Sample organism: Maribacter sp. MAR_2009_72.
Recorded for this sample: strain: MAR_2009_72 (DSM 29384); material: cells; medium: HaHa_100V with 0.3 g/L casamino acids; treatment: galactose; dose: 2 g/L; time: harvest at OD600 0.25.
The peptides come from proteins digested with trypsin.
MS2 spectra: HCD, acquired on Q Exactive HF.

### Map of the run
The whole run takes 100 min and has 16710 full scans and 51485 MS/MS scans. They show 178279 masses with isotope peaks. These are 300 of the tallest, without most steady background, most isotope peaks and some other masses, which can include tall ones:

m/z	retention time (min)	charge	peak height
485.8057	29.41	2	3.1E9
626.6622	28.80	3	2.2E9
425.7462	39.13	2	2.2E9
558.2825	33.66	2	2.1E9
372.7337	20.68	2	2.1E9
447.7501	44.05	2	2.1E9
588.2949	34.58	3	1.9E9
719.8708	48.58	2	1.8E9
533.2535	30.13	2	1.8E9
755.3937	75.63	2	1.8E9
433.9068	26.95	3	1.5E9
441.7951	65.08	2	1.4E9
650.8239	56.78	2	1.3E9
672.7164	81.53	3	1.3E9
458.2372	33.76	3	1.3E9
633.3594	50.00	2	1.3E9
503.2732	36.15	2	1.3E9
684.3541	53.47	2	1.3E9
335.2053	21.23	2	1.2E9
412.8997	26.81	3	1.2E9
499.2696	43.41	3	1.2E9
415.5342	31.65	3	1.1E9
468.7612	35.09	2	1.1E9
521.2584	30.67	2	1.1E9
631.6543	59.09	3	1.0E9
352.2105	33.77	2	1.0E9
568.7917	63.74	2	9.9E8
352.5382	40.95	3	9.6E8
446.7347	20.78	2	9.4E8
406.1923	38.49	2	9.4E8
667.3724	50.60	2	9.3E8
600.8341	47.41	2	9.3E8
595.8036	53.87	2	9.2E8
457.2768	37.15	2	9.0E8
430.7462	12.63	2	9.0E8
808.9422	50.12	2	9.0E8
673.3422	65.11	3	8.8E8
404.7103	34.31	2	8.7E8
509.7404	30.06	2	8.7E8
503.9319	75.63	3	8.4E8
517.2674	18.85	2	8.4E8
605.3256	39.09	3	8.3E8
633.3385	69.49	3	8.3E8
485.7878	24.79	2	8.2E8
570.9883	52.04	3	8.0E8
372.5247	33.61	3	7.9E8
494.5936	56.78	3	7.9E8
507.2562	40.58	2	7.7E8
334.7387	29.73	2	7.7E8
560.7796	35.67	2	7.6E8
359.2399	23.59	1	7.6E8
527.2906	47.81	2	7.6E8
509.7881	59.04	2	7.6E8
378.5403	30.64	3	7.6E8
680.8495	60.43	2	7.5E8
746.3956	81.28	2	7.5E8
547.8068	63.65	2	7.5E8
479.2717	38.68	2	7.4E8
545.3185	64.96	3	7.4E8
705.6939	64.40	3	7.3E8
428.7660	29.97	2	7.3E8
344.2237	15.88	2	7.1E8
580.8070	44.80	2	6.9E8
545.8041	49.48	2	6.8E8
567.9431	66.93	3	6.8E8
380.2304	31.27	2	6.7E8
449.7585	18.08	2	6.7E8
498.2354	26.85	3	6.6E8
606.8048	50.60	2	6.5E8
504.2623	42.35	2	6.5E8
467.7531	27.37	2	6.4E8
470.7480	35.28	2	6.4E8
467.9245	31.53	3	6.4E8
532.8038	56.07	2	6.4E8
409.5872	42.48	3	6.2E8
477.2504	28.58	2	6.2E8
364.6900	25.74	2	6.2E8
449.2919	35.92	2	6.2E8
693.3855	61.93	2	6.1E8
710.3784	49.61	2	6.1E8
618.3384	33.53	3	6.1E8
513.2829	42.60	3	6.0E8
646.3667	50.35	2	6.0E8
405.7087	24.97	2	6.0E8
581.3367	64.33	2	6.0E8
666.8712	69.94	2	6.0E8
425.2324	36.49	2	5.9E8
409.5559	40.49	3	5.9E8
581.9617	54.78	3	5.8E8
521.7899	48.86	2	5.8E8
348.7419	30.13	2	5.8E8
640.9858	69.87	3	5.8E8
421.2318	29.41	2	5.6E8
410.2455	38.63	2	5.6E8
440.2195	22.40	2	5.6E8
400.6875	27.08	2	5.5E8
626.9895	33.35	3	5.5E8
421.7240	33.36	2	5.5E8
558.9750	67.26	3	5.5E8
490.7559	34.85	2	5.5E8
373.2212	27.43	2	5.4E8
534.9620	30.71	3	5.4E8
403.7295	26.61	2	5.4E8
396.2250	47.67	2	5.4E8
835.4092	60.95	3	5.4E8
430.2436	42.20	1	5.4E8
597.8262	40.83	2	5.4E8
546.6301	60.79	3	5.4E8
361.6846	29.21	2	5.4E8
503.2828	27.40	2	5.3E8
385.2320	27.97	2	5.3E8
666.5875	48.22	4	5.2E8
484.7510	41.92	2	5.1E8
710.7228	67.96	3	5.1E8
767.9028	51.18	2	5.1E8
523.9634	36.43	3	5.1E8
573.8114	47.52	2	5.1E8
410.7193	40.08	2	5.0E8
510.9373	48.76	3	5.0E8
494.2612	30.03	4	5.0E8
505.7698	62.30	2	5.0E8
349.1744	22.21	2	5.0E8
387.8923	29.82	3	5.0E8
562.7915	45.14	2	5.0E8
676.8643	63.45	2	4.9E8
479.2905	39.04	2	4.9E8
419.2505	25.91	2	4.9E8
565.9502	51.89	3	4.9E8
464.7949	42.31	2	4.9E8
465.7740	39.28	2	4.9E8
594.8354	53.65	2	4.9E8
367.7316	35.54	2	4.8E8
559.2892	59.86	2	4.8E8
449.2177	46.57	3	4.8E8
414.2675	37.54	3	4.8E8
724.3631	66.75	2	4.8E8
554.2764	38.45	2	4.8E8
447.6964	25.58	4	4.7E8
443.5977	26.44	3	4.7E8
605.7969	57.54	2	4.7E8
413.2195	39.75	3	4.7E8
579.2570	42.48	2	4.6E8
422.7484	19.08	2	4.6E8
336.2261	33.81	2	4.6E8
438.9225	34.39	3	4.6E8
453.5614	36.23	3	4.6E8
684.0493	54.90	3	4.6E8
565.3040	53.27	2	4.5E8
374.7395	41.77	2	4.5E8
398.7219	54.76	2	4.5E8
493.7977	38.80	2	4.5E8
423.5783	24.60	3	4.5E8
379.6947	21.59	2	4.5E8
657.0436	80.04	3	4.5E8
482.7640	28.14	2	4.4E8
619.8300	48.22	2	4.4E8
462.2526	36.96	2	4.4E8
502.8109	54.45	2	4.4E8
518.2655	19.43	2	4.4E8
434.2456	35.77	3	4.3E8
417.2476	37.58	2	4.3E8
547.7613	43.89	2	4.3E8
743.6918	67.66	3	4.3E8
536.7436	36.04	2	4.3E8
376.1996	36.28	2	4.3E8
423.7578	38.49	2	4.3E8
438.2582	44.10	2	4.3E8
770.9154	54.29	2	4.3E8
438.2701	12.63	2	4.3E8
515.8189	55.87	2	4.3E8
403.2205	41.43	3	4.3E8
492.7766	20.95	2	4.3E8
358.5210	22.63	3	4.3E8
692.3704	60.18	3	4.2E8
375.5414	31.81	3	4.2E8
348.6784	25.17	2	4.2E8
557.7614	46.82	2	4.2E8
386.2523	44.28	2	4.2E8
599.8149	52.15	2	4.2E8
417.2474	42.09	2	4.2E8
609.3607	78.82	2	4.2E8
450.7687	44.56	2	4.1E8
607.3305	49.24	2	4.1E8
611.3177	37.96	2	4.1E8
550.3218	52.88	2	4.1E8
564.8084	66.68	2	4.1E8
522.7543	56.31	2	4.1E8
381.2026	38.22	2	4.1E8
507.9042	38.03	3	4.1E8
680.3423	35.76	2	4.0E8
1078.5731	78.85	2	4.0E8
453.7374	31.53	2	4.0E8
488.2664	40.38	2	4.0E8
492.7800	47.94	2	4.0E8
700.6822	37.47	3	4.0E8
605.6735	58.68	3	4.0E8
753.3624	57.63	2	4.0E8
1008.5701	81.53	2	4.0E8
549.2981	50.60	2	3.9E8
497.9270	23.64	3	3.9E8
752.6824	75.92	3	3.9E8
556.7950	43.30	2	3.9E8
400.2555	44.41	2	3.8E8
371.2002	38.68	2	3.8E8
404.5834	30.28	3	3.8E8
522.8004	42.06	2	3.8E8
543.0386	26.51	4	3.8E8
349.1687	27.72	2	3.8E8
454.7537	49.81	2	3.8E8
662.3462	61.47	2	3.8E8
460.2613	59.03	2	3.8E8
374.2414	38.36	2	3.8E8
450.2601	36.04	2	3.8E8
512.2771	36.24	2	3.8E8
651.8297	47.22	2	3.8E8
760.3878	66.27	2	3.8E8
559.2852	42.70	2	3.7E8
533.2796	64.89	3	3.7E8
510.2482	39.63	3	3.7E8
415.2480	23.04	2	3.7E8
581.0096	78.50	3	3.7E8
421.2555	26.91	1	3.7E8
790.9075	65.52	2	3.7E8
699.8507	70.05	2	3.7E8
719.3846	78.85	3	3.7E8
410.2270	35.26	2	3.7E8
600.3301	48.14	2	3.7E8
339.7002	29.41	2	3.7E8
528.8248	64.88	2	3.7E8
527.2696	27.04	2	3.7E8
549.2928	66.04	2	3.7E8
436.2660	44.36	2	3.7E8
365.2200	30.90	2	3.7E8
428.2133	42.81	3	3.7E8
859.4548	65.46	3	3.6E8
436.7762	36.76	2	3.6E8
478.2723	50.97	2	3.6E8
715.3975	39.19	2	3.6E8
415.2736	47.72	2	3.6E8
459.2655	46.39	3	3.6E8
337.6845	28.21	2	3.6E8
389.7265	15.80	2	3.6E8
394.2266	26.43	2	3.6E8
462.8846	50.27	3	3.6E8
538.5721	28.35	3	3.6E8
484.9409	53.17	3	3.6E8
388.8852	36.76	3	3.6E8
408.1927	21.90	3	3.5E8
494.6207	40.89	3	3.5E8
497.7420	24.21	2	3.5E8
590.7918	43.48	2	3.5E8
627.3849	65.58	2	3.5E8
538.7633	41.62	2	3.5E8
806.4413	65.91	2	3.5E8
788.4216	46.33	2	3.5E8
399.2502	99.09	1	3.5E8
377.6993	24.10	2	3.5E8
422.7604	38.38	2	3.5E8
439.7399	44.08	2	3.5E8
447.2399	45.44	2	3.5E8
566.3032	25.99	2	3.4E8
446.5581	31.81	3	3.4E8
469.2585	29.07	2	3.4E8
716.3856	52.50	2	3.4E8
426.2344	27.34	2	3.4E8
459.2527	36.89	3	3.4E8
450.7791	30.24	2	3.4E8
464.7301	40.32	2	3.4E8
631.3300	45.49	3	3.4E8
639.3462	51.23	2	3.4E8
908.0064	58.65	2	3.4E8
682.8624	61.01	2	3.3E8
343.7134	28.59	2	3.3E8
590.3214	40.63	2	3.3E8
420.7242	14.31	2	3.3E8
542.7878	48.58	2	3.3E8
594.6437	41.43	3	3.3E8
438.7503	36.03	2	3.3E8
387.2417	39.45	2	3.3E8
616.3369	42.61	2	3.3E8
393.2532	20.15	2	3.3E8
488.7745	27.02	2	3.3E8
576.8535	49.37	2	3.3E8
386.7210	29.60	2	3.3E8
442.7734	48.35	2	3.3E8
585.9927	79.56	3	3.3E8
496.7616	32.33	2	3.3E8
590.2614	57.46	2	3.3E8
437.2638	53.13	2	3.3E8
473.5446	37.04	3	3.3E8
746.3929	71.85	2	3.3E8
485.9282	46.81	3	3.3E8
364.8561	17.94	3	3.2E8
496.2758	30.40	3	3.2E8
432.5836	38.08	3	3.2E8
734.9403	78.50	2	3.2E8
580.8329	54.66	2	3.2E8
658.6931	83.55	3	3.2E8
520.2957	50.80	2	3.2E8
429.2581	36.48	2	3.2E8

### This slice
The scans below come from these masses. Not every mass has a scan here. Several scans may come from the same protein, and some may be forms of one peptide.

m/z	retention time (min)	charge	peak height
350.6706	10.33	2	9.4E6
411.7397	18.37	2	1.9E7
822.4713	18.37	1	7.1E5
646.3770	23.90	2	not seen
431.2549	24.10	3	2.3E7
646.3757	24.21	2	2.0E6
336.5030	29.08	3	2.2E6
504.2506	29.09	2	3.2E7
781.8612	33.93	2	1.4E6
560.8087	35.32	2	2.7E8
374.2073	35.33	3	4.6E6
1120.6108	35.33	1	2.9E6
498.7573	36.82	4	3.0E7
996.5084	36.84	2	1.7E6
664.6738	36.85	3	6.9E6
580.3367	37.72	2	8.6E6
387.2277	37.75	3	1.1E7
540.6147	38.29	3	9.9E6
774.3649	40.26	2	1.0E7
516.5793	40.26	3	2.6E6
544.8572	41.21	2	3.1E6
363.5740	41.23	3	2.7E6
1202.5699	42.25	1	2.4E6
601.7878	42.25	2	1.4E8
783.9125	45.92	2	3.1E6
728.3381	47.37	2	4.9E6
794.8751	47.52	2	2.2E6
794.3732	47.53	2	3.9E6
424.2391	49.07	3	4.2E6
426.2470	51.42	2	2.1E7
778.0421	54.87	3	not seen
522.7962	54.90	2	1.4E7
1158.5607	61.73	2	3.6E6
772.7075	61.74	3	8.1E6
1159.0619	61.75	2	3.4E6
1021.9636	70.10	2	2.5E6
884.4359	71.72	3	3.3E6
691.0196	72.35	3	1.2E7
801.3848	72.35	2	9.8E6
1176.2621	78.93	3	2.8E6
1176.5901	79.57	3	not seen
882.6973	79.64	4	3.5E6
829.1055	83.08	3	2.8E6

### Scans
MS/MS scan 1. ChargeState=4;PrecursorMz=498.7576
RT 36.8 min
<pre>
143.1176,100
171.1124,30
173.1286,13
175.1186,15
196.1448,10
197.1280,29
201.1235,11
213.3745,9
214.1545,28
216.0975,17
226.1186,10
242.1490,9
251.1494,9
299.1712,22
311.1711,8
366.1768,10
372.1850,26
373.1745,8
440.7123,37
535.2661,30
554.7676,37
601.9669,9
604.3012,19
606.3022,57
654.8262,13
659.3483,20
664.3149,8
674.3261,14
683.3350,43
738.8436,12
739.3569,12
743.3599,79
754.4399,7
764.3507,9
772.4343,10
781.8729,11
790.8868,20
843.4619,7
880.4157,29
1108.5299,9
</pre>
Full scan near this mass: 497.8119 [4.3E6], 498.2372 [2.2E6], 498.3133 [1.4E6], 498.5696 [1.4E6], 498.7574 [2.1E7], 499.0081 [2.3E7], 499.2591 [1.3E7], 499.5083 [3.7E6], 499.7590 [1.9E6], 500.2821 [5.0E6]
Peak labels:
y1 175.1186
y5 535.2661
y6 606.3022
y7 743.3599
y7 2+ 372.1850
y8 880.4157
y8 2+ 440.7123
y10 1108.5299
y10 2+ 554.7676
y11 2+ 604.3012
y12 2+ 654.8262
y13 2+ 683.3350
y15 2+ 790.8868
b2 171.1124
b3 299.1712
y13-H2O 2+ 674.3261
y15-H2O 2+ 781.8729
a2 143.1176
int(IS-CO) 173.1286
int(IS) 201.1235
int(LQ-CO) 214.1545
int(SQ) 216.0975
int(LQ) 242.1490
int(IH) 251.1494
int(DIH) 366.1768
Interpretation: GLQISQGTVDIHHAGTAMR
Conf.: 0.99
Alternative assignments: none found

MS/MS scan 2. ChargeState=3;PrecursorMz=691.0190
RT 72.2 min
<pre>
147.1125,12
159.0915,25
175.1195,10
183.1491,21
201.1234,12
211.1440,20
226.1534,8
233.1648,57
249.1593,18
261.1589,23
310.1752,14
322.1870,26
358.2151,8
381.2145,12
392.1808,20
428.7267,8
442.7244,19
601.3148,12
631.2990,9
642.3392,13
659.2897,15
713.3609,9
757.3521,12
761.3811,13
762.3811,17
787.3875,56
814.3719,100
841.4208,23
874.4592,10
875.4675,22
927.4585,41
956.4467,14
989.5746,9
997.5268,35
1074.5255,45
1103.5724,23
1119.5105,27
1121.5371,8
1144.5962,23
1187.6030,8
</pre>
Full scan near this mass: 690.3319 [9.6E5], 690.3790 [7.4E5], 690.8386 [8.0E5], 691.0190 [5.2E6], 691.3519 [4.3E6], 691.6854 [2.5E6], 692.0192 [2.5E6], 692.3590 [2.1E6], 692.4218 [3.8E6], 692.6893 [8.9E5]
Peak labels:
y1 147.1125
y2 310.1752
y3 381.2145
y6 757.3521
y7 814.3719
y8 927.4585
y9 1074.5255
y10 1187.6030
b2 226.1534
b6 601.3148
b7 787.3875
b8 2+ 442.7244
b9 997.5268
b10 1144.5962
int(PL-CO) 183.1491
int(PL) 211.1440
int(PLF) 358.2151
int(PGNFGW) 659.2897
immonium W 159.0915
Interpretation: KPGNFGWPLFIGDNFAYK
Conf.: 0.99
Alternative assignments: none found
Probably co-isolated: FLYDGAYLDFR, charge 2, m/z 690.34; its peaks: y1 175.1195, b2 261.1589, y2 322.1870, y5 713.3609, y7 841.4208, y8 956.4467, y9 1119.5105

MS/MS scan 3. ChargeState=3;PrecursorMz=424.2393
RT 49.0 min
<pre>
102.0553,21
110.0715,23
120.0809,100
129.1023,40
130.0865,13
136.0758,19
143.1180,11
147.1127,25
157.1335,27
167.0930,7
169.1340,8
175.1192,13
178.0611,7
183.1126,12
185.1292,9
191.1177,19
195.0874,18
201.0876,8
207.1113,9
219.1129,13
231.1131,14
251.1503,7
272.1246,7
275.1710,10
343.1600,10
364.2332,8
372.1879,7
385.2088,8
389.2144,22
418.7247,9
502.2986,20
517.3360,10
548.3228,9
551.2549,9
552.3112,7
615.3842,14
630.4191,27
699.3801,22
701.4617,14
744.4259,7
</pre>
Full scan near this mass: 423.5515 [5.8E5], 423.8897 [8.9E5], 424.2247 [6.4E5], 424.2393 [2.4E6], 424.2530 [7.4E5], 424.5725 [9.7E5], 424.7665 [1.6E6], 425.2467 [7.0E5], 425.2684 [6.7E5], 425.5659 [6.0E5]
Peak labels:
y1 147.1127
y3 275.1710
y4 389.2144
y5 502.2986
y6 615.3842
y7 744.4259
b2 185.1292
b4 385.2088
y1-H2O 129.1023
y1-NH3 130.0865
y4-NH3 372.1879
a2 157.1335
int(EAA) 272.1246
int(EAAA) 343.1600
immonium E 102.0553
Interpretation: AIEAAAELINGAK
Conf.: 0.99
Alternative assignments: none found

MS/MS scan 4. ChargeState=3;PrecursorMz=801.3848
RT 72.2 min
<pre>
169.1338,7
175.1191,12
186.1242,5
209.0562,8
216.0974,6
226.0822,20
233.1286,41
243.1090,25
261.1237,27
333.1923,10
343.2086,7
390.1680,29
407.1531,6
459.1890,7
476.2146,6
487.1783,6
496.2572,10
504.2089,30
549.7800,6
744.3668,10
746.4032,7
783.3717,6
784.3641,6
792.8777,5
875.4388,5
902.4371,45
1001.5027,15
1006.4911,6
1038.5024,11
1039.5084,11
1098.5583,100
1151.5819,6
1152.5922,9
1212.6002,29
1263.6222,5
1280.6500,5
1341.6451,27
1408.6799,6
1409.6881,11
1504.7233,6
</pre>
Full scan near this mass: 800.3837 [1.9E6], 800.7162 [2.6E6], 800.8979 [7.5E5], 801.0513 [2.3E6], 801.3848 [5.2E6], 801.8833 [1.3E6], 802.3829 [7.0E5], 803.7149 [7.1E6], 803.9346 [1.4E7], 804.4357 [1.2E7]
Peak labels:
y2 333.1923
y3 496.2572
y5 746.4032
y6 875.4388
y7 1038.5024
y8 1151.5819
y10 1408.6799
b2 243.1090
y11-NH3 1504.7233
b2-NH3 226.0822
y7 isotope 1039.5084
y8 isotope 1152.5922
y10 isotope 1409.6881
Interpretation: NQFSQADSIEQLYEHIYWK at M+3
Conf.: 0.85
Alternative assignments: something unlisted, probability 0.15

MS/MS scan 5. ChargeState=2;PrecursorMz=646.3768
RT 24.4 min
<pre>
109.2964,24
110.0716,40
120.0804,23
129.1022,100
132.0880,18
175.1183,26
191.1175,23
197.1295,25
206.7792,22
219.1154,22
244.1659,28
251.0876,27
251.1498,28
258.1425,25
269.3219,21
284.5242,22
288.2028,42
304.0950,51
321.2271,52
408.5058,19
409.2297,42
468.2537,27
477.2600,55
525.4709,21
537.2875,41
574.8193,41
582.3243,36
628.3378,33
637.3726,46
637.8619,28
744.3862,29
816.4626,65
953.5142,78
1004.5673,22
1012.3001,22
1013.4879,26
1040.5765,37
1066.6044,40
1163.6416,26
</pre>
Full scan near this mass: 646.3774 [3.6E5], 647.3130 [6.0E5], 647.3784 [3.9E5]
Peak labels:
y1 175.1183
y2 288.2028
y7 816.4626
y8 953.5142
y8 2+ 477.2600
y9 1066.6044
y10 1163.6416
y10 2+ 582.3243
b9 1004.5673
y8-H2O 2+ 468.2537
b3-H2O 321.2271
parent-H2O 2+ 637.3726
parent-NH3 2+ 637.8619
int(LH) 251.1498
immonium H 110.0716
Interpretation: KPLHTALNELR
Conf.: 0.99
Alternative assignments: none found

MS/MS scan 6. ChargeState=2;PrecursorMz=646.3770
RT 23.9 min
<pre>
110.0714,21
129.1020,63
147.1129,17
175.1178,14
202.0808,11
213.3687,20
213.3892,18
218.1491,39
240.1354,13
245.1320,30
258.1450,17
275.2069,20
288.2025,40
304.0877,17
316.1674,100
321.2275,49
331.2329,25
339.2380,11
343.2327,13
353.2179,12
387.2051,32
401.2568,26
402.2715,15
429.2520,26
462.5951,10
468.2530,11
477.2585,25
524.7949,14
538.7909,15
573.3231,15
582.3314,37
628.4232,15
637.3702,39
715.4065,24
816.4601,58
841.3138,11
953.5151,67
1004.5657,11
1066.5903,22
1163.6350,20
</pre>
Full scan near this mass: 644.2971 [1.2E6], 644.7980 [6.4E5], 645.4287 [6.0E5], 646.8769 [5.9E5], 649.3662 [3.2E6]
Same precursor as scan 5. Shared peaks include that scan's y1, y2, y7, y8, y8 2+, y9, y10 and y10 2+.
Peak labels:
y1 175.1178
y2 288.2025
y6 715.4065
y7 816.4601
y8 953.5151
y8 2+ 477.2585
y9 1066.5903
y10 1163.6350
y10 2+ 582.3314
b3 339.2380
b9 1004.5657
y8-H2O 2+ 468.2530
y9-H2O 2+ 524.7949
y10-H2O 2+ 573.3231
b3-H2O 321.2275
b8-H2O 2+ 429.2520
parent-H2O 2+ 637.3702
immonium H 110.0714
Interpretation: KPLHTALNELR
Conf.: 0.99
Alternative assignments: none found

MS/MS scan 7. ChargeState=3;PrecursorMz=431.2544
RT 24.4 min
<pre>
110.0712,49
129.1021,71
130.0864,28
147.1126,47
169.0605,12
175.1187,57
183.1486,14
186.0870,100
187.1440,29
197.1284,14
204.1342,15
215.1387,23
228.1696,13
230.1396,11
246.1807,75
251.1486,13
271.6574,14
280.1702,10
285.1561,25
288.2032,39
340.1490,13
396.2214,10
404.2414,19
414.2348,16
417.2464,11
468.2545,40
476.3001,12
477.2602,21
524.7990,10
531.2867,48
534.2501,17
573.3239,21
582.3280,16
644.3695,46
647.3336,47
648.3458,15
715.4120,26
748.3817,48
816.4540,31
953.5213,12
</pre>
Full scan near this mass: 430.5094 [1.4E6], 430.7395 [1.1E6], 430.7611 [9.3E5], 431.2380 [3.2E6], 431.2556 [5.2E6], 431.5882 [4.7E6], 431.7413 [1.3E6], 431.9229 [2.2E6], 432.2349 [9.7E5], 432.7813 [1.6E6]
Same neutral mass as scan 6, in a different charge state. Recurring here: that scan's y1, y2, y6, y7, y8, y8 2+ and y10 2+.
Peak labels:
y1 175.1187
y2 288.2032
y3 417.2464
y4 531.2867
y5 644.3695
y6 715.4120
y7 816.4540
y8 953.5213
y8 2+ 477.2602
y10 2+ 582.3280
b4 476.3001
y8-H2O 2+ 468.2545
y9-H2O 2+ 524.7990
y10-H2O 2+ 573.3239
b4-NH3 2+ 230.1396
b5-H2O 2+ 280.1702
int(LH) 251.1486
immonium H 110.0712
Interpretation: KPLHTALNELR
Conf.: 0.99
Alternative assignments: none found

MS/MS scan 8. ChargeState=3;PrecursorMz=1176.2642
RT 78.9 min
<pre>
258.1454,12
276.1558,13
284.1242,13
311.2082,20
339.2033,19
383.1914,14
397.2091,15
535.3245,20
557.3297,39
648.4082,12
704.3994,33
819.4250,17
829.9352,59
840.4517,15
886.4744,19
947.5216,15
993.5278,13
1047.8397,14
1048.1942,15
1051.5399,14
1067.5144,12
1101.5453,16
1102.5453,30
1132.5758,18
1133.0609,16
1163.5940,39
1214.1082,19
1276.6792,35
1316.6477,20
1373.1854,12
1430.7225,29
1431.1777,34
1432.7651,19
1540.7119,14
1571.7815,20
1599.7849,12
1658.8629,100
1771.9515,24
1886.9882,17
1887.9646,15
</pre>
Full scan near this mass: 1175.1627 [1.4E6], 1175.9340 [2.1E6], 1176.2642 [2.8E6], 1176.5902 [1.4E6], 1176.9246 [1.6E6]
Peak labels:
y2 276.1558
y5 557.3297
y6 704.3994
y7 819.4250
y8 947.5216
y10 1163.5940
y11 1276.6792
y13 1432.7651
y15 1658.8629
y15 2+ 829.9352
y16 1771.9515
y16 2+ 886.4744
y17 1886.9882
y18 2+ 993.5278
y20 2+ 1132.5758
y21 2+ 1214.1082
y24 2+ 1373.1854
y29 2+ 1599.7849
y2-H2O 258.1454
b6-H2O 535.3245
b7-H2O 648.4082
int(PEG) 284.1242
int(IGPA) 339.2033
int(PEGV) 383.1914
int(PAID) 397.2091
Interpretation: LTIGPAIDNGFYYDVDLPEGVISEKDFPAIEK at M+1
Conf.: 0.85
Alternative assignments: LTIGPAIDN(deam)GFYYDVDLPEGVISEKDFPAIEK, probability 0.10
Deamidation and a 13C precursor both add about 1 Da.

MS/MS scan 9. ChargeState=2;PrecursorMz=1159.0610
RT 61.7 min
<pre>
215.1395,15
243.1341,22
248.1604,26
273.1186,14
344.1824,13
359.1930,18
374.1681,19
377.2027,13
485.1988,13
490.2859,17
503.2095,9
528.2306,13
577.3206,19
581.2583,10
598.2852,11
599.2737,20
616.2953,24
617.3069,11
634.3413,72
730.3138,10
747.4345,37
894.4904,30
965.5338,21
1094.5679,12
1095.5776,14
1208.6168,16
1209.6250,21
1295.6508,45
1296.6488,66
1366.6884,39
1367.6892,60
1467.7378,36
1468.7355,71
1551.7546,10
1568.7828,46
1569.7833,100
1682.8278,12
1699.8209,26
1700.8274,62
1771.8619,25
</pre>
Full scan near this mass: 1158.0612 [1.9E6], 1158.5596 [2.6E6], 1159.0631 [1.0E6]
Peak labels:
y2 248.1604
y3 377.2027
y4 490.2859
y5 577.3206
y6 634.3413
y8 894.4904
y9 965.5338
y10 1094.5679
y11 1208.6168
y12 1295.6508
y13 1366.6884
y14 1467.7378
y15 1568.7828
y16 1699.8209
b2 243.1341
b3 344.1824
b6 616.2953
y3-H2O 359.1930
y15-NH3 1551.7546
b5-NH3 528.2306
b6-H2O 598.2852
b6-NH3 599.2737
b7-NH3 730.3138
a2 215.1395
int(SNA) 273.1186
int(TSNA) 374.1681
y10 isotope 1095.5776
y11 isotope 1209.6250
y12 isotope 1296.6488
y13 isotope 1367.6892
y14 isotope 1468.7355
y15 isotope 1569.7833
y16 isotope 1700.8274
Interpretation: LETSNAMTTASNEAFLGSLETK at M+2
Conf.: 0.99
Alternative assignments: none found

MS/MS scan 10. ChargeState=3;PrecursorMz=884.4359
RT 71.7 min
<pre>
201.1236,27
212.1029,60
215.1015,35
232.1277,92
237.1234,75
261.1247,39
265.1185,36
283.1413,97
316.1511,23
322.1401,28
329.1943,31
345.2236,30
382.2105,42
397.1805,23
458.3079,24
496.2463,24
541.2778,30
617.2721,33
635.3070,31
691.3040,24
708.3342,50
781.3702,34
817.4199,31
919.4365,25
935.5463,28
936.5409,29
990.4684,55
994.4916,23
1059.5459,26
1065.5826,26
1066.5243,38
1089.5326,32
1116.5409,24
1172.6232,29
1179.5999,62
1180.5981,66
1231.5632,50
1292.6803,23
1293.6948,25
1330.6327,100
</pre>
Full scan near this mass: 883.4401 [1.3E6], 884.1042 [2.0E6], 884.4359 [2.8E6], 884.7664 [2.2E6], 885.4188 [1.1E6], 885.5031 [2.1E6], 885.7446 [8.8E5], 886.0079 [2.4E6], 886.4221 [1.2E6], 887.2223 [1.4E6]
Peak labels:
y2 232.1277
b2 265.1185
b3 322.1401
b9 1116.5409
b10 1231.5632
b11 1330.6327
y2-NH3 215.1015
a2 237.1234
int(PNA) 283.1413
int(PNAV) 382.2105
int(NPNA) 397.1805
int(PYLGYN) 708.3342
Interpretation: TYGINFKEYDVPYLGYNPNAVVN at M+1
Conf.: 0.85
Alternative assignments: something unlisted, probability 0.15

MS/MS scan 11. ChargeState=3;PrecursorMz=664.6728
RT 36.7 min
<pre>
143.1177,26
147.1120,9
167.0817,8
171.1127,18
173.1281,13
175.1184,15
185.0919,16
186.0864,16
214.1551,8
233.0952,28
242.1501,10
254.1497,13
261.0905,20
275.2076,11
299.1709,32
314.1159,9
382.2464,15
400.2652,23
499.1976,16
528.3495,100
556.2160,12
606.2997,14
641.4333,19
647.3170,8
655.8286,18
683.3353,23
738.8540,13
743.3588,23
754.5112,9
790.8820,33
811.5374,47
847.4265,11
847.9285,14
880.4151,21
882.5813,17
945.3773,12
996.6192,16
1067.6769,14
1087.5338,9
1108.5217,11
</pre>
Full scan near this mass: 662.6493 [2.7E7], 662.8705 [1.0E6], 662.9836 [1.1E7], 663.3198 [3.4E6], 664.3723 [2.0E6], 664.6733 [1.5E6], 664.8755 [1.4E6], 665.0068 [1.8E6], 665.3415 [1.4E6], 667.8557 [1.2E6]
Same neutral mass as scan 1, at another charge and at about the same time. The peaks in common include scan 1's b3, y1, y6, y7, y8, y10, y13 2+ and y15 2+.
Peak labels:
y1 175.1184
y6 606.2997
y7 743.3588
y8 880.4151
y10 1108.5217
y13 2+ 683.3353
y15 2+ 790.8820
y16 2+ 847.4265
b2 171.1127
b3 299.1709
y14-NH3 2+ 738.8540
a2 143.1177
y16 2+ isotope 847.9285
Interpretation: GLQISQGTVDIHHAGTAMR
Conf.: 0.99
Alternative assignments: none found
Probably co-isolated: EMANAGLIPGVKK, charge 2, m/z 664.37; its peaks: y1 147.1120, b2 261.0905, y2 275.2076, y5 528.3495, y6 641.4333, y7 754.5112, y8 811.5374, y10 996.6192

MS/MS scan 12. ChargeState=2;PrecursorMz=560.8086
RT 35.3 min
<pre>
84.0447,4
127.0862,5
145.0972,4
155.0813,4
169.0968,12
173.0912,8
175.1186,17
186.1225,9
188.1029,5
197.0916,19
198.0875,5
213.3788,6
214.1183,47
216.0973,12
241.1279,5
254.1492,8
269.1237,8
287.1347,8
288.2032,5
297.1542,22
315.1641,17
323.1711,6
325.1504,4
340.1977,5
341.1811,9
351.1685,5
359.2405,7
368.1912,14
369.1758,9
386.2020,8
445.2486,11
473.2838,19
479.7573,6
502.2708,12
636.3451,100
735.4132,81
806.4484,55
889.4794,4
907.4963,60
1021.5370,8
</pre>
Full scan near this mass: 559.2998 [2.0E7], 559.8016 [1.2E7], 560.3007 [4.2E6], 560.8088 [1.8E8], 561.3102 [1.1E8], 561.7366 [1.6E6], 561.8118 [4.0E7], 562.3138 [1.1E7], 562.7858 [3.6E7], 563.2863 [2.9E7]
Peak labels:
y1 175.1186
y2 288.2032
y3 359.2405
y4 473.2838
y5 636.3451
y6 735.4132
y7 806.4484
y8 907.4963
y9 1021.5370
b2 214.1183
b3 315.1641
b4 386.2020
y8-H2O 889.4794
y8-H2O 2+ 445.2486
y9-H2O 2+ 502.2708
b2-NH3 197.0916
b3-H2O 297.1542
b4-H2O 368.1912
b4-NH3 369.1758
a2 186.1225
int(TA-CO) 145.0972
int(TA-H2O) 155.0813
int(TA) 173.0912
int(NT-CO) 188.1029
int(NT-H2O) 198.0875
int(NT) 216.0973
int(NTA-H2O) 269.1237
int(NTA) 287.1347
Interpretation: VNTAVYNALR
Conf.: 0.99
Alternative assignments: none found

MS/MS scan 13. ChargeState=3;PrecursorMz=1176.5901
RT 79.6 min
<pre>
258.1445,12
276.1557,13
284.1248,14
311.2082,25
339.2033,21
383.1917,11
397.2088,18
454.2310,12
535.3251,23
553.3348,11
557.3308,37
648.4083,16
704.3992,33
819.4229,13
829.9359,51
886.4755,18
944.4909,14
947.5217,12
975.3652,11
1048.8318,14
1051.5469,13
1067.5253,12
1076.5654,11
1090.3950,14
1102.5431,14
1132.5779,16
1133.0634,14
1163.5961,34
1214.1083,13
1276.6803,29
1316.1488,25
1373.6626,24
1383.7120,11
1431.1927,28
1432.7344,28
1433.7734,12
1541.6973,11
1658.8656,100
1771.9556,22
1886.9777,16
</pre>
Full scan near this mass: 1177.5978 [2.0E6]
Peak labels:
y2 276.1557
y5 557.3308
y6 704.3992
y7 819.4229
y8 947.5217
y9 1076.5654
y10 1163.5961
y11 1276.6803
y15 1658.8656
y15 2+ 829.9359
y16 1771.9556
y16 2+ 886.4755
y17 1886.9777
y20 2+ 1132.5779
y21 2+ 1214.1083
y23 2+ 1316.1488
y24 2+ 1373.6626
b6 553.3348
y2-H2O 258.1445
b6-H2O 535.3251
b7-H2O 648.4083
int(PEG) 284.1248
int(IGPA) 339.2033
int(PEGV) 383.1917
int(PAID) 397.2088
Interpretation: LTIGPAIDN(deam)GFYYDVDLPEGVISEKDFPAIEK at M+1
Conf.: 0.90
Alternative assignments: none found

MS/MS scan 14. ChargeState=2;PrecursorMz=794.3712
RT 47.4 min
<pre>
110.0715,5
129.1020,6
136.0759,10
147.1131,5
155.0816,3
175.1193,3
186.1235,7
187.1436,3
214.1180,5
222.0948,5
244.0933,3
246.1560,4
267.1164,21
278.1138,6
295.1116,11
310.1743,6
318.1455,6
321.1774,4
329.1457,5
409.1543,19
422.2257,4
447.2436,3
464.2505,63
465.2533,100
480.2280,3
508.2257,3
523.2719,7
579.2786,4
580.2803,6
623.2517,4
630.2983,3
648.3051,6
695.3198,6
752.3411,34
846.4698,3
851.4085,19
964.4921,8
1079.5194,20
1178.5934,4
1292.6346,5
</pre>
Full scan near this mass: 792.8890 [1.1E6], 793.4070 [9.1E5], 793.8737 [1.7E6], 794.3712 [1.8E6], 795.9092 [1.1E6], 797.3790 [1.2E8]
Peak labels:
y1 147.1131
y3 321.1774
y4 422.2257
y5 523.2719
y7 695.3198
y8 752.3411
y9 851.4085
y10 964.4921
y11 1079.5194
y12 1178.5934
y13 1292.6346
b2 295.1116
b3 409.1543
b4 508.2257
b5 623.2517
y1-H2O 129.1020
a2 267.1164
a4 480.2280
int(NV-CO) 186.1235
int(NV) 214.1180
int(YN) 278.1138
int(NVD) 329.1457
immonium Y 136.0759
Interpretation: MYNVDLVGGDTTSSK at M+1
Conf.: 0.99
Alternative assignments: none found

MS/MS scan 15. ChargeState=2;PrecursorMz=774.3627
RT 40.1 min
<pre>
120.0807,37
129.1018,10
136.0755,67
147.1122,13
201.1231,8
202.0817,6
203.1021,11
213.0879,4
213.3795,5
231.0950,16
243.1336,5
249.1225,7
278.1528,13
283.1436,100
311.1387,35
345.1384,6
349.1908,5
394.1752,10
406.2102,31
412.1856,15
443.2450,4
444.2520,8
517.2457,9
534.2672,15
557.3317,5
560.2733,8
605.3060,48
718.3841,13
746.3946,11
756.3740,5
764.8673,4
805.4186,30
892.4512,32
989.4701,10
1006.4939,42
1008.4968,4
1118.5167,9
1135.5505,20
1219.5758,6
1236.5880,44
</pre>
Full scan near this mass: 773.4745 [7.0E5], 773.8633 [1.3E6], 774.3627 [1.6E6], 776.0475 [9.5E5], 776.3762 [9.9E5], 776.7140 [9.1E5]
Peak labels:
y1 147.1122
y2 278.1528
y3 349.1908
y4 406.2102
y5 534.2672
y6 605.3060
y7 718.3841
y8 805.4186
y9 892.4512
y10 1006.4939
y11 1135.5505
y12 1236.5880
b2 311.1387
b3 412.1856
y1-H2O 129.1018
y5-NH3 517.2457
y10-NH3 989.4701
y11-NH3 1118.5167
b3-H2O 394.1752
a2 283.1436
int(SI) 201.1231
int(NS) 202.0817
int(TE-CO) 203.1021
int(TE-H2O) 213.0879
int(TE) 231.0950
int(FT) 249.1225
int(TEN) 345.1384
immonium F 120.0807
immonium Y 136.0755
Interpretation: YFTENSSIAQGAMK at M+1
Conf.: 0.99
Alternative assignments: none found

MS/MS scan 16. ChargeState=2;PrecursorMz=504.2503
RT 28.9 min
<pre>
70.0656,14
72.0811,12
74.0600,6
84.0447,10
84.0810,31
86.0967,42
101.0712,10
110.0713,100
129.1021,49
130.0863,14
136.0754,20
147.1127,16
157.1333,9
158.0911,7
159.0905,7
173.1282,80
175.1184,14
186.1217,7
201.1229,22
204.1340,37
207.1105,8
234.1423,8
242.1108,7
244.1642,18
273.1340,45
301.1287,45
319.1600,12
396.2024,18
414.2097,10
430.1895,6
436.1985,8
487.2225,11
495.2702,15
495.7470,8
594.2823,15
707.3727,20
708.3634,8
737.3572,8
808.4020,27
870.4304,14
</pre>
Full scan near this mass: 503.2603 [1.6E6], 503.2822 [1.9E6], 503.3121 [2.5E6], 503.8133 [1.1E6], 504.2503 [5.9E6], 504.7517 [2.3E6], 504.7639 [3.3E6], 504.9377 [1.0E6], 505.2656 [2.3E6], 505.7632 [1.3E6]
Peak labels:
y1 147.1127
y2 204.1340
y3 319.1600
y5 594.2823
y6 707.3727
y7 870.4304
b2 301.1287
b3 414.2097
y1-H2O 129.1021
y1-NH3 130.0863
y2-H2O 186.1217
y4-NH3 430.1895
b3-H2O 396.2024
a2 273.1340
immonium Q-NH3 84.0447
immonium K-NH3 84.0810
immonium L/I 86.0967
immonium Q 101.0712
immonium H 110.0713
immonium Y 136.0754
Interpretation: HYIFQDGK
Conf.: 0.99
Alternative assignments: none found

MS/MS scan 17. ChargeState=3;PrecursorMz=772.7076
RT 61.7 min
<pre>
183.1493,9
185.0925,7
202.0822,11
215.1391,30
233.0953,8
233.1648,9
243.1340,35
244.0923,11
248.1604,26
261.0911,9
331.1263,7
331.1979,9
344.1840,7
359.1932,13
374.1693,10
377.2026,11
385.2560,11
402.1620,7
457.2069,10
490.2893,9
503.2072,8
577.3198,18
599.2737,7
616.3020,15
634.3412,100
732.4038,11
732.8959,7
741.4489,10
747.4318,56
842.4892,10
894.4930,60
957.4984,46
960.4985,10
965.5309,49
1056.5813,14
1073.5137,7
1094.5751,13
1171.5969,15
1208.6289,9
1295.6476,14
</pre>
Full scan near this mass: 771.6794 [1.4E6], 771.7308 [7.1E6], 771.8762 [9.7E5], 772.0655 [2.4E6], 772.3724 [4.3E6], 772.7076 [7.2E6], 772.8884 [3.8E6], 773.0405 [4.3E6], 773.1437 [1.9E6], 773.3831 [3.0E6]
Peak labels:
y2 248.1604
y3 377.2026
y4 490.2893
y5 577.3198
y6 634.3412
y7 747.4318
y8 894.4930
y9 965.5309
y10 1094.5751
y12 1295.6476
b2 243.1340
b3 344.1840
y3-H2O 359.1932
b6-NH3 599.2737
a2 215.1391
int(SN) 202.0822
int(MT) 233.0953
int(NE) 244.0923
int(SNE) 331.1263
int(TSNA) 374.1693
int(ASNE) 402.1620
Interpretation: LETSNAMTTASNEAFLGSLETK at M+1
Conf.: 0.99
Alternative assignments: none found

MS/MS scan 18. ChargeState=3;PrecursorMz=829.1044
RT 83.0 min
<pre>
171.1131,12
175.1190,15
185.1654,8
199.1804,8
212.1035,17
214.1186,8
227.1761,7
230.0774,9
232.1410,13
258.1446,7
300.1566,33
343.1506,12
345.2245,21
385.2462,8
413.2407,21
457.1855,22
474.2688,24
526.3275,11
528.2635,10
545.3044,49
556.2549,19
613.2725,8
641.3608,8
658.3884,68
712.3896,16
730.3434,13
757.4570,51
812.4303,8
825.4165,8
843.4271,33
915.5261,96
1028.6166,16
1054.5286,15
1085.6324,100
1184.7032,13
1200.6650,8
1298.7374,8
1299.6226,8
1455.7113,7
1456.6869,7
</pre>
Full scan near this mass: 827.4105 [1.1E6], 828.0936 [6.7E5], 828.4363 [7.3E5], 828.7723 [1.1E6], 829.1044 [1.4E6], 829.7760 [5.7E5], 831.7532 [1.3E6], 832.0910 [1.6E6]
Peak labels:
y1 175.1190
y2 232.1410
y3 345.2245
y4 474.2688
y5 545.3044
y6 658.3884
y7 757.4570
y9 915.5261
y10 1028.6166
y11 1085.6324
y12 1184.7032
y13 1298.7374
b2 171.1131
b3 300.1566
b4 413.2407
b5 526.3275
b6 641.3608
b7 712.3896
b8 843.4271
b10 1054.5286
b12 1299.6226
b14 1455.7113
y16-NH3 2+ 812.4303
b8-H2O 825.4165
a4 385.2462
int(LL-CO) 199.1804
int(PN) 212.1035
int(NV) 214.1186
int(LL) 227.1761
int(GIS) 258.1446
int(PNMN) 457.1855
int(PNMNV) 556.2549
Interpretation: LGELLDAMPNMNVGISAVIAELGR at M+2
Conf.: 0.90
Alternative assignments: none found

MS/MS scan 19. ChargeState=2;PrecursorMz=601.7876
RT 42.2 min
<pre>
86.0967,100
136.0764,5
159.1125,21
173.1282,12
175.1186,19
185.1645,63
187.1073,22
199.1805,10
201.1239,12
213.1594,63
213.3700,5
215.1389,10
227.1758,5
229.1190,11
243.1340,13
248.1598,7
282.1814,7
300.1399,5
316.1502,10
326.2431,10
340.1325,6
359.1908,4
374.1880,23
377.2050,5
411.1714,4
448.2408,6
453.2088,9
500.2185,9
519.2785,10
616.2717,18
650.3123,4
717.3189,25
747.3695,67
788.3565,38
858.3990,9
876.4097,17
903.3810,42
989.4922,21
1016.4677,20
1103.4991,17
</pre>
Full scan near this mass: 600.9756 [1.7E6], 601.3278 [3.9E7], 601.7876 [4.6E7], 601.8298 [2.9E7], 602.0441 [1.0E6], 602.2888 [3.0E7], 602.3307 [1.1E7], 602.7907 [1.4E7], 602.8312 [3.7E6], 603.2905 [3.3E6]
Peak labels:
y1 175.1186
y3 453.2088
y4 616.2717
y5 717.3189
y6 788.3565
y7 903.3810
y8 1016.4677
y9 1103.4991
b2 187.1073
y8-NH3 2+ 500.2185
b3-H2O 282.1814
a2 159.1125
int(SL-CO) 173.1282
int(SL) 201.1239
int(LD) 229.1190
int(SLD) 316.1502
immonium L/I 86.0967
immonium Y 136.0764
Interpretation: VSLDATYYDR
Conf.: 0.99
Alternative assignments: none found
Probably co-isolated: VLIEPMAAETK, charge 2, m/z 601.32; its peaks: b2 213.1594, y2 248.1598, b3 326.2431, y3 377.2050, y4 448.2408, y5 519.2785, y6 650.3123, y7 747.3695, y8 876.4097, y9 989.4922

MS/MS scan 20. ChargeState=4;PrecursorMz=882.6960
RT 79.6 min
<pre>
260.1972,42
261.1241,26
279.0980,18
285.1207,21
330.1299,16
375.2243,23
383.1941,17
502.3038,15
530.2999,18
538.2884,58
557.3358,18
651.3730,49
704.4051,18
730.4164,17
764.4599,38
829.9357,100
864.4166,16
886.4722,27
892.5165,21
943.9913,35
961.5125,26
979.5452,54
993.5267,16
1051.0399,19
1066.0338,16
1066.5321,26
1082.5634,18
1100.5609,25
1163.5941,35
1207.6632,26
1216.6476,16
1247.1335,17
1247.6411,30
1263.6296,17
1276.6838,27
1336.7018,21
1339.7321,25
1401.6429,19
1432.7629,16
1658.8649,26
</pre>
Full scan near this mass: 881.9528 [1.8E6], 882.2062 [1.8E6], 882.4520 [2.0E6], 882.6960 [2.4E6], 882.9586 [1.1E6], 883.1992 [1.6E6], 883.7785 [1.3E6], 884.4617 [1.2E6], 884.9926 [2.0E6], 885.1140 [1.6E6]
Peak labels:
y5 557.3358
y6 704.4051
y10 1163.5941
y11 1276.6838
y13 1432.7629
y15 1658.8649
y15 2+ 829.9357
y16 2+ 886.4722
y17 2+ 943.9913
y18 2+ 993.5267
y19 2+ 1051.0399
b11 1100.5609
b12 1263.6296
b11-H2O 1082.5634
int(DVD) 330.1299
int(PEGV) 383.1941
Interpretation: LTIGPAIDN(deam)GFYYDVDLPEGVISEKDFPAIEK at M+1
Conf.: 0.90
Alternative assignments: none found

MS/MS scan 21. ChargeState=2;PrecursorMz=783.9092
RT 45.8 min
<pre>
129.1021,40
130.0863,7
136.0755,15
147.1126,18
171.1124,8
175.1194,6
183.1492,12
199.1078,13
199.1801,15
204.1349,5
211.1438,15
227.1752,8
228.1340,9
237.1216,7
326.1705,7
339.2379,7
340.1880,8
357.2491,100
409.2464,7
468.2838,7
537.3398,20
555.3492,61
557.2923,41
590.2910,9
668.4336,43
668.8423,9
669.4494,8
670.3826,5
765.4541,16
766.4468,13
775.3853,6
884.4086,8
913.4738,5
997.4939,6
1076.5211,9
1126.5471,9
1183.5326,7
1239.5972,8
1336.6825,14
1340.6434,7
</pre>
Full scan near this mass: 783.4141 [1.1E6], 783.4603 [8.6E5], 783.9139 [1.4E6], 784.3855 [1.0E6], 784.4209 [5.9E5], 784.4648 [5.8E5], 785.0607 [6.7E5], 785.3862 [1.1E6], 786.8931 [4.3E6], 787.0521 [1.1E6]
Peak labels:
y1 147.1126
y5 557.2923
y6 670.3826
y8 913.4738
y9 1076.5211
y10 1239.5972
y11 1340.6434
b2 227.1752
y1-H2O 129.1021
y1-NH3 130.0863
a2 199.1801
parent-NH3 2+ 775.3853
int(ELP) 340.1880
immonium Y 136.0755
Interpretation: LITYYNELPPSEK
Conf.: 0.99
Alternative assignments: none found

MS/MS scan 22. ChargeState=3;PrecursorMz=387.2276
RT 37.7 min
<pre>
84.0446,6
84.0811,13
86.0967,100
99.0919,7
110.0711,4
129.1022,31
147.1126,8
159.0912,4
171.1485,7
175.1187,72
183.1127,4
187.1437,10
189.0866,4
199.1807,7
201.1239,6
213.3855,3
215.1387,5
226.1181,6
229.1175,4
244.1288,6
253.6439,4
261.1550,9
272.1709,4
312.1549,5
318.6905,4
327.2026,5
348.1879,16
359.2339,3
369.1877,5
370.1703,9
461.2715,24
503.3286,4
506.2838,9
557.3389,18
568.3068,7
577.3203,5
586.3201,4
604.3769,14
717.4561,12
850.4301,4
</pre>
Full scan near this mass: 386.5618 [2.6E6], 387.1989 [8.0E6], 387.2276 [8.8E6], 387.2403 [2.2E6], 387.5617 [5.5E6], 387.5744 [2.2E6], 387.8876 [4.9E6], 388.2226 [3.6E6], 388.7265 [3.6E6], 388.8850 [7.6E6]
Peak labels:
y1 147.1126
y2 261.1550
y3 348.1879
y4 461.2715
b2 244.1288
b5 586.3201
y1-H2O 129.1022
b2-H2O 226.1181
b5-H2O 568.3068
int(LS-H2O) 183.1127
int(TL-CO) 187.1437
int(LS) 201.1239
int(TL) 215.1387
immonium Q-NH3 84.0446
immonium K-NH3 84.0811
immonium L/I 86.0967
Interpretation: DKLQTLLSNK
Conf.: 0.99
Alternative assignments: none found

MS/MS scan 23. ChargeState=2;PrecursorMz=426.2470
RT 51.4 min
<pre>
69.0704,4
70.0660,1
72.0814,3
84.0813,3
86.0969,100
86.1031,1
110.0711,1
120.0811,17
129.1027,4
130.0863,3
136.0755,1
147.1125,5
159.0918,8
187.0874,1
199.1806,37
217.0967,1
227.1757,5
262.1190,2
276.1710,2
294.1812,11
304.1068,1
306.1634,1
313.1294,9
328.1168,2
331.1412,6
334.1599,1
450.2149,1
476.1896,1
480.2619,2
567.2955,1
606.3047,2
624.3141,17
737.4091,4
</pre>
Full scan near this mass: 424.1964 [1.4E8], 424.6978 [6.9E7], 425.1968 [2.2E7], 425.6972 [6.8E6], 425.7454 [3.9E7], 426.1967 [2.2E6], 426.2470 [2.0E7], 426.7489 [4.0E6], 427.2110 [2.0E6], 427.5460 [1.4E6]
Peak labels:
y1 147.1125
y2 294.1812
y3 480.2619
y4 567.2955
y5 624.3141
b2 227.1757
y1-H2O 129.1027
y1-NH3 130.0863
y2-H2O 276.1710
y5-H2O 606.3047
a2 199.1806
int(GSW-H2O) 313.1294
int(GSW) 331.1412
immonium K-NH3 84.0813
immonium L/I 86.0969
immonium F 120.0811
immonium W 159.0918
Interpretation: IIGSWFK at M+1
Conf.: 0.99
Alternative assignments: none found

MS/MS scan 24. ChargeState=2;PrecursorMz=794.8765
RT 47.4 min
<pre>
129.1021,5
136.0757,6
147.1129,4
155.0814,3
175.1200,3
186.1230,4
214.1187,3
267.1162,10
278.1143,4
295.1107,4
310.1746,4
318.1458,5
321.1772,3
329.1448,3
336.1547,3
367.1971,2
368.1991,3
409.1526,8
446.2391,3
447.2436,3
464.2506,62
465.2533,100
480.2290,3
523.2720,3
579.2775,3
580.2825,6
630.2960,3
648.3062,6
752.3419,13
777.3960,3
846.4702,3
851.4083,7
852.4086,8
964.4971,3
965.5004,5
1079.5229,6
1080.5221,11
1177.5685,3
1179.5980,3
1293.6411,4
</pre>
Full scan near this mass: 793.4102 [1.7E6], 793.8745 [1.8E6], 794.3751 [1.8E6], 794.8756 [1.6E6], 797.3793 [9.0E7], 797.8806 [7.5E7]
Peak labels:
y1 147.1129
y3 321.1772
y5 523.2720
y8 752.3419
y9 851.4083
y10 964.4971
y11 1079.5229
b2 295.1107
b3 409.1526
y1-H2O 129.1021
a2 267.1162
immonium Y 136.0757
y9 isotope 852.4086
y10 isotope 965.5004
y11 isotope 1080.5221
Interpretation: MYNVDLVGGDTTSSK at M+2
Conf.: 0.99
Alternative assignments: none found

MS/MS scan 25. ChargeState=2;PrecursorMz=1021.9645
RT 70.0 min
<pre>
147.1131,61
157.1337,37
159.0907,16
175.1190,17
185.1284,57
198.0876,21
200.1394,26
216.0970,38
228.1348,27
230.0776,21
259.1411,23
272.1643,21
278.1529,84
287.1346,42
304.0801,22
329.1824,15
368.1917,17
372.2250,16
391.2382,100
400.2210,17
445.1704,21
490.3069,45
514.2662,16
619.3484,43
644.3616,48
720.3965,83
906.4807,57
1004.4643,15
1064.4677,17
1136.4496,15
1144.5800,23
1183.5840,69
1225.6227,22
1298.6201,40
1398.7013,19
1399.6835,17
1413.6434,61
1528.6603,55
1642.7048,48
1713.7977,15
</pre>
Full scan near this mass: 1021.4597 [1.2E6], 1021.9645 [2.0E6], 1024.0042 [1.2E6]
Peak labels:
y1 147.1131
y2 278.1529
y3 391.2382
y4 490.3069
y5 619.3484
y6 720.3965
y7 906.4807
y9 1183.5840
y10 1298.6201
y11 1413.6434
y12 1528.6603
y13 1642.7048
b2 185.1284
b3 272.1643
b4 329.1824
b5 400.2210
b6 514.2662
b11 1136.4496
a2 157.1337
a5 372.2250
int(ASG-H2O) 198.0876
int(ASG) 216.0970
int(ND) 230.0776
int(ASGA) 287.1346
immonium W 159.0907
Interpretation: IASGANDDDYNWTEVLMK at M+1
Conf.: 0.99
Alternative assignments: none found

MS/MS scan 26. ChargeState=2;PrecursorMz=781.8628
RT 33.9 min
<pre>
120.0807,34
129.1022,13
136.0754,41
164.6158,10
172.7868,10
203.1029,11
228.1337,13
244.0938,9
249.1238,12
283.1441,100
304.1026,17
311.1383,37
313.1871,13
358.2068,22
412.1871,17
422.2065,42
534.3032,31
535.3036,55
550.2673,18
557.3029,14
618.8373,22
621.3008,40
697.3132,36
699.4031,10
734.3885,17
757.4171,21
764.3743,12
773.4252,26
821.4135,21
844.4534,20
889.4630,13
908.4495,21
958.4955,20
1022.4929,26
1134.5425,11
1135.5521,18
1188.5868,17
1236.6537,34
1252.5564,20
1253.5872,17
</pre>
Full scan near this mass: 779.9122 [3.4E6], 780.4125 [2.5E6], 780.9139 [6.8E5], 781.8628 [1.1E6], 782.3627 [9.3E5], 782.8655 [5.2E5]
Peak labels:
y4 422.2065
y5 550.2673
y6 621.3008
y7 734.3885
y8 821.4135
y9 908.4495
y10 1022.4929
b2 311.1383
b3 412.1871
y1-H2O 129.1022
y4-CH4SO 358.2068
y6-CH4SO 557.3029
y8-CH4SO 757.4171
y9-CH4SO 844.4534
y10-CH4SO 958.4955
y12-CH4SO 1188.5868
b12-NH3 1252.5564
a2 283.1441
int(EN) 244.0938
int(FT) 249.1238
int(IAQ) 313.1871
immonium F 120.0807
immonium Y 136.0754
Interpretation: YFTENSSIAQGAM(ox)K
Conf.: 0.99
Alternative assignments: none found

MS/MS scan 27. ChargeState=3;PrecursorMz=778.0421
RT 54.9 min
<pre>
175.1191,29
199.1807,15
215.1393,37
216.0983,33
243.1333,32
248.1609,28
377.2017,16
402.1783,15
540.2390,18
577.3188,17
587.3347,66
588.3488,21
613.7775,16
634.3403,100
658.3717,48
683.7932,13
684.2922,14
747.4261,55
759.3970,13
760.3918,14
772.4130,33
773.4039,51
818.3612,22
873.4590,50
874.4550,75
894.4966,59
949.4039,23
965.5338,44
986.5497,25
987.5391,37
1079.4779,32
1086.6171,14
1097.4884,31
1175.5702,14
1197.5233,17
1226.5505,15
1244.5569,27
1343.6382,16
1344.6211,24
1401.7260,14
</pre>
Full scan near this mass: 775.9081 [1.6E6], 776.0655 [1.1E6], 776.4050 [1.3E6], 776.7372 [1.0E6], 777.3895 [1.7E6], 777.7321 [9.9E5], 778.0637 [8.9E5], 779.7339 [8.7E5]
Peak labels:
y2 248.1609
y3 377.2017
y5 577.3188
y6 634.3403
y7 747.4261
y8 894.4966
y9 965.5338
b2 243.1333
a2 215.1393
Interpretation: LETSNAM(ox)TTASNEAFLGSLETK at M+1
Conf.: 0.90
Alternative assignments: none found

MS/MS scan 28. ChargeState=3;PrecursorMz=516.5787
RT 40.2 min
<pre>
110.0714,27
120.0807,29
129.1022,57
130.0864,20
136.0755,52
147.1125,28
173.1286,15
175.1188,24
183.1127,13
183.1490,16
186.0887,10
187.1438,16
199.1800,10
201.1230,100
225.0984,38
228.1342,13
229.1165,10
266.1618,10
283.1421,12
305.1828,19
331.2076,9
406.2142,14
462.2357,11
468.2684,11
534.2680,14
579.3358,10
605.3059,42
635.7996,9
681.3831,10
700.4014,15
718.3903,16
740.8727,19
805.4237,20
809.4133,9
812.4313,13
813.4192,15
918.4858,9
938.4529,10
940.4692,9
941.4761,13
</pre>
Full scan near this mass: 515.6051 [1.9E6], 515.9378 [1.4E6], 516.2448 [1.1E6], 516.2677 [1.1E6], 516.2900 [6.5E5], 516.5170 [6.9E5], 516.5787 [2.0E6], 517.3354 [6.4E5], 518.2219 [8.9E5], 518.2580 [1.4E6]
Peak labels:
y1 147.1125
y4 406.2142
y5 534.2680
y6 605.3059
y7 718.3903
y8 805.4237
y1-H2O 129.1022
y1-NH3 130.0864
a2 283.1421
immonium F 120.0807
immonium Y 136.0755
Interpretation: YFTENSSIAQGAMK at M+1
Conf.: 0.90
Alternative assignments: none found

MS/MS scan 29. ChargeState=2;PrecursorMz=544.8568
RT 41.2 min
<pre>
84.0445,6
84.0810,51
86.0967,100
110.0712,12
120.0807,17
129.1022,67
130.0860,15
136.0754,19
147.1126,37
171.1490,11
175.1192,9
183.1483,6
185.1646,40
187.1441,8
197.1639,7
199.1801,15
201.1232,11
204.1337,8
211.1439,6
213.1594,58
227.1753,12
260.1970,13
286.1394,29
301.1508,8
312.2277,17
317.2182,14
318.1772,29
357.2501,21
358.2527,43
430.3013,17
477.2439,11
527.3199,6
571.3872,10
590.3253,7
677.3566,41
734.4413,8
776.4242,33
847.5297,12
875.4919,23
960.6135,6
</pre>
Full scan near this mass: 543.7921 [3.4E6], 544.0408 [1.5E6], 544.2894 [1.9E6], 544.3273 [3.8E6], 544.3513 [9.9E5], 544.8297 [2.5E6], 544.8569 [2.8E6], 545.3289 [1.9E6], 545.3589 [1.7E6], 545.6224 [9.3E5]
Peak labels:
y1 147.1126
y2 260.1970
y5 571.3872
y6 734.4413
y7 847.5297
y8 960.6135
y1-H2O 129.1022
y1-NH3 130.0860
immonium K-NH3 84.0810
immonium L/I 86.0967
immonium Y 136.0754
Interpretation: KLLYPTILK
Conf.: 0.99
Alternative assignments: none found
Probably co-isolated: VLVVSITSNR, charge 2, m/z 544.33; its peaks: y1 175.1192, b2 213.1594, b3 312.2277, y4 477.2439, y5 590.3253, y6 677.3566, y7 776.4242, y8 875.4919

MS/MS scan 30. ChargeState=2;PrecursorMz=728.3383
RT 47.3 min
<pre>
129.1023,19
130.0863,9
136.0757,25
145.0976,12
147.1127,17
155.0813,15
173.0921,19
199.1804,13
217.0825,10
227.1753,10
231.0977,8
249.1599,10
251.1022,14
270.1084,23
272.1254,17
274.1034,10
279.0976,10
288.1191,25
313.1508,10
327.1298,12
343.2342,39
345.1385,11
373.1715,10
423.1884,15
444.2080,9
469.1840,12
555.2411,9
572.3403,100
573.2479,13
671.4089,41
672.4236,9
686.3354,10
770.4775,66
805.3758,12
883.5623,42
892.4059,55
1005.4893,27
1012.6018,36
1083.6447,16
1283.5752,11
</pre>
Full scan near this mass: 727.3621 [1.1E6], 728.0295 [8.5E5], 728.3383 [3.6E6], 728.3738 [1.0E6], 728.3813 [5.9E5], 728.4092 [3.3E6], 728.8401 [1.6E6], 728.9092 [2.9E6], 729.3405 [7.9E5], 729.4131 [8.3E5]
Peak labels:
y1 147.1127
y3 343.2342
y7 805.3758
y8 892.4059
y9 1005.4893
y11 1283.5752
b2 173.0921
b3 288.1191
y1-H2O 129.1023
y1-NH3 130.0863
b2-H2O 155.0813
b3-H2O 270.1084
a2 145.0976
immonium Y 136.0757
Interpretation: ATDYLSDDMTPVK
Conf.: 0.99
Alternative assignments: none found

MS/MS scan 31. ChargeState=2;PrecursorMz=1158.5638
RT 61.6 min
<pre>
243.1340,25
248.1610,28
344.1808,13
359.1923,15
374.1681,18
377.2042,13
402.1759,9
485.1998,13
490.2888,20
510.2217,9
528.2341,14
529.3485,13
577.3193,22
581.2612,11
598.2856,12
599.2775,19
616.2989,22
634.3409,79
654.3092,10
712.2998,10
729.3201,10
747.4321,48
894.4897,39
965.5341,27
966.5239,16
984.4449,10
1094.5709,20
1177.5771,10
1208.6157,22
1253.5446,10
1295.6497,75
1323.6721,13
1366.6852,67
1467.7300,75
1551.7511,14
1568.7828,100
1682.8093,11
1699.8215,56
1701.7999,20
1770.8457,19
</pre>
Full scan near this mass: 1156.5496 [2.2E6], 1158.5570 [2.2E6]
Peak labels:
y2 248.1610
y3 377.2042
y4 490.2888
y5 577.3193
y6 634.3409
y7 747.4321
y8 894.4897
y9 965.5341
y10 1094.5709
y11 1208.6157
y12 1295.6497
y13 1366.6852
y14 1467.7300
y15 1568.7828
y16 1699.8215
y17 1770.8457
b2 243.1340
b3 344.1808
b6 616.2989
y3-H2O 359.1923
y15-NH3 1551.7511
y16-NH3 1682.8093
b5-NH3 528.2341
b6-H2O 598.2856
b7-H2O 729.3201
int(TSNA) 374.1681
Interpretation: LETSNAMTTASNEAFLGSLETK at M+1
Conf.: 0.99
Alternative assignments: none found

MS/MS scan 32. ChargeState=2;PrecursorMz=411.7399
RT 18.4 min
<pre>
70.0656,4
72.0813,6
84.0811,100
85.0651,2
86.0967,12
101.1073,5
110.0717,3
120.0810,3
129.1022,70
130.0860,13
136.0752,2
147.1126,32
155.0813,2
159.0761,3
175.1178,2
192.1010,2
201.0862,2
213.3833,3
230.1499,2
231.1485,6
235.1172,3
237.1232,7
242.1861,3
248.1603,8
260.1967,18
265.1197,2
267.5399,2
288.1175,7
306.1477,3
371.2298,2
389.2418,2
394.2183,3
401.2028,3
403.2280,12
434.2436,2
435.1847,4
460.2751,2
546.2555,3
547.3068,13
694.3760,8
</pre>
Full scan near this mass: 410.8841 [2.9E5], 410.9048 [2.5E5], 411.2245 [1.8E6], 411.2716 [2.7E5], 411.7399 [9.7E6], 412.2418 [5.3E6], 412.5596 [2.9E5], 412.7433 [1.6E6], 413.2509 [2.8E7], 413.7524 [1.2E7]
Peak labels:
y1 147.1126
y2 260.1967
y3 389.2418
y4 460.2751
y5 547.3068
y6 694.3760
b4 434.2436
y1-H2O 129.1022
y1-NH3 130.0860
y2-H2O 242.1861
y3-H2O 371.2298
b5-NH3 546.2555
a1 101.1073
parent-NH3 2+ 403.2280
int(SAE) 288.1175
int(SAEL) 401.2028
int(FSAE) 435.1847
immonium K-NH3 84.0811
immonium L/I 86.0967
immonium F 120.0810
Interpretation: KFSAELK
Conf.: 0.99
Alternative assignments: none found

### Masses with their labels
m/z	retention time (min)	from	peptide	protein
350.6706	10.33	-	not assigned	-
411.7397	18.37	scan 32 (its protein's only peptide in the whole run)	KFSAELK	Sec translocon accessory complex subunit YajC (A0A1H4PBZ7) (rests on one peptide)
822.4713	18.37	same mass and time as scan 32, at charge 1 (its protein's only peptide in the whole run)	KFSAELK	Sec translocon accessory complex subunit YajC (A0A1H4PBZ7) (rests on one peptide)
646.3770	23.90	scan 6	KPLHTALNELR	-
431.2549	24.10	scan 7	KPLHTALNELR	-
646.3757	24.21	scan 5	KPLHTALNELR	-
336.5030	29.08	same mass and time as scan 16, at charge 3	HYIFQDGK	-
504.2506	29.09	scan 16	HYIFQDGK	-
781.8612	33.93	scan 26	YFTENSSIAQGAM(ox)K	-
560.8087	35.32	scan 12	VNTAVYNALR	-
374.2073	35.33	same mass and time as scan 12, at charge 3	VNTAVYNALR	-
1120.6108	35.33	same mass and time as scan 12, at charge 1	VNTAVYNALR	-
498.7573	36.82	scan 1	GLQISQGTVDIHHAGTAMR	-
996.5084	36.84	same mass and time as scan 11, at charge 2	GLQISQGTVDIHHAGTAMR	-
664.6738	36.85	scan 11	GLQISQGTVDIHHAGTAMR	-
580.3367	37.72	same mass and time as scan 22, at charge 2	DKLQTLLSNK	-
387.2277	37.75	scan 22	DKLQTLLSNK	-
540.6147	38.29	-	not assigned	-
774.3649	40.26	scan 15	YFTENSSIAQGAMK at M+1	-
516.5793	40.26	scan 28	YFTENSSIAQGAMK at M+1	-
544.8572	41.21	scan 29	KLLYPTILK	-
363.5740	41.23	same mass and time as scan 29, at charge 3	KLLYPTILK	-
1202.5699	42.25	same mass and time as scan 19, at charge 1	VSLDATYYDR	-
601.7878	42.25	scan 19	VSLDATYYDR	-
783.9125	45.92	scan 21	LITYYNELPPSEK	-
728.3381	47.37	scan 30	ATDYLSDDMTPVK	-
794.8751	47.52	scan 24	MYNVDLVGGDTTSSK at M+2	-
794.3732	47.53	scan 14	MYNVDLVGGDTTSSK at M+1	-
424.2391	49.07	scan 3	AIEAAAELINGAK	-
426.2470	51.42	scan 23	IIGSWFK at M+1	-
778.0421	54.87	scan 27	LETSNAM(ox)TTASNEAFLGSLETK at M+1	-
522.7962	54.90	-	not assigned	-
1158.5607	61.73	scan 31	LETSNAMTTASNEAFLGSLETK at M+1	-
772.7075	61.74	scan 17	LETSNAMTTASNEAFLGSLETK at M+1	-
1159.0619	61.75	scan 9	LETSNAMTTASNEAFLGSLETK at M+2	-
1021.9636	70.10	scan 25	IASGANDDDYNWTEVLMK at M+1	-
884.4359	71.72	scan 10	TYGINFKEYDVPYLGYNPNAVVN at M+1	-
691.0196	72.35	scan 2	KPGNFGWPLFIGDNFAYK	-
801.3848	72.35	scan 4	NQFSQADSIEQLYEHIYWK at M+3	-
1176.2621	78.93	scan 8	LTIGPAIDNGFYYDVDLPEGVISEKDFPAIEK at M+1	-
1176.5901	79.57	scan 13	LTIGPAIDN(deam)GFYYDVDLPEGVISEKDFPAIEK at M+1	-
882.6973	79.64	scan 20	LTIGPAIDN(deam)GFYYDVDLPEGVISEKDFPAIEK at M+1	-
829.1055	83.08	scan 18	LGELLDAMPNMNVGISAVIAELGR at M+2	-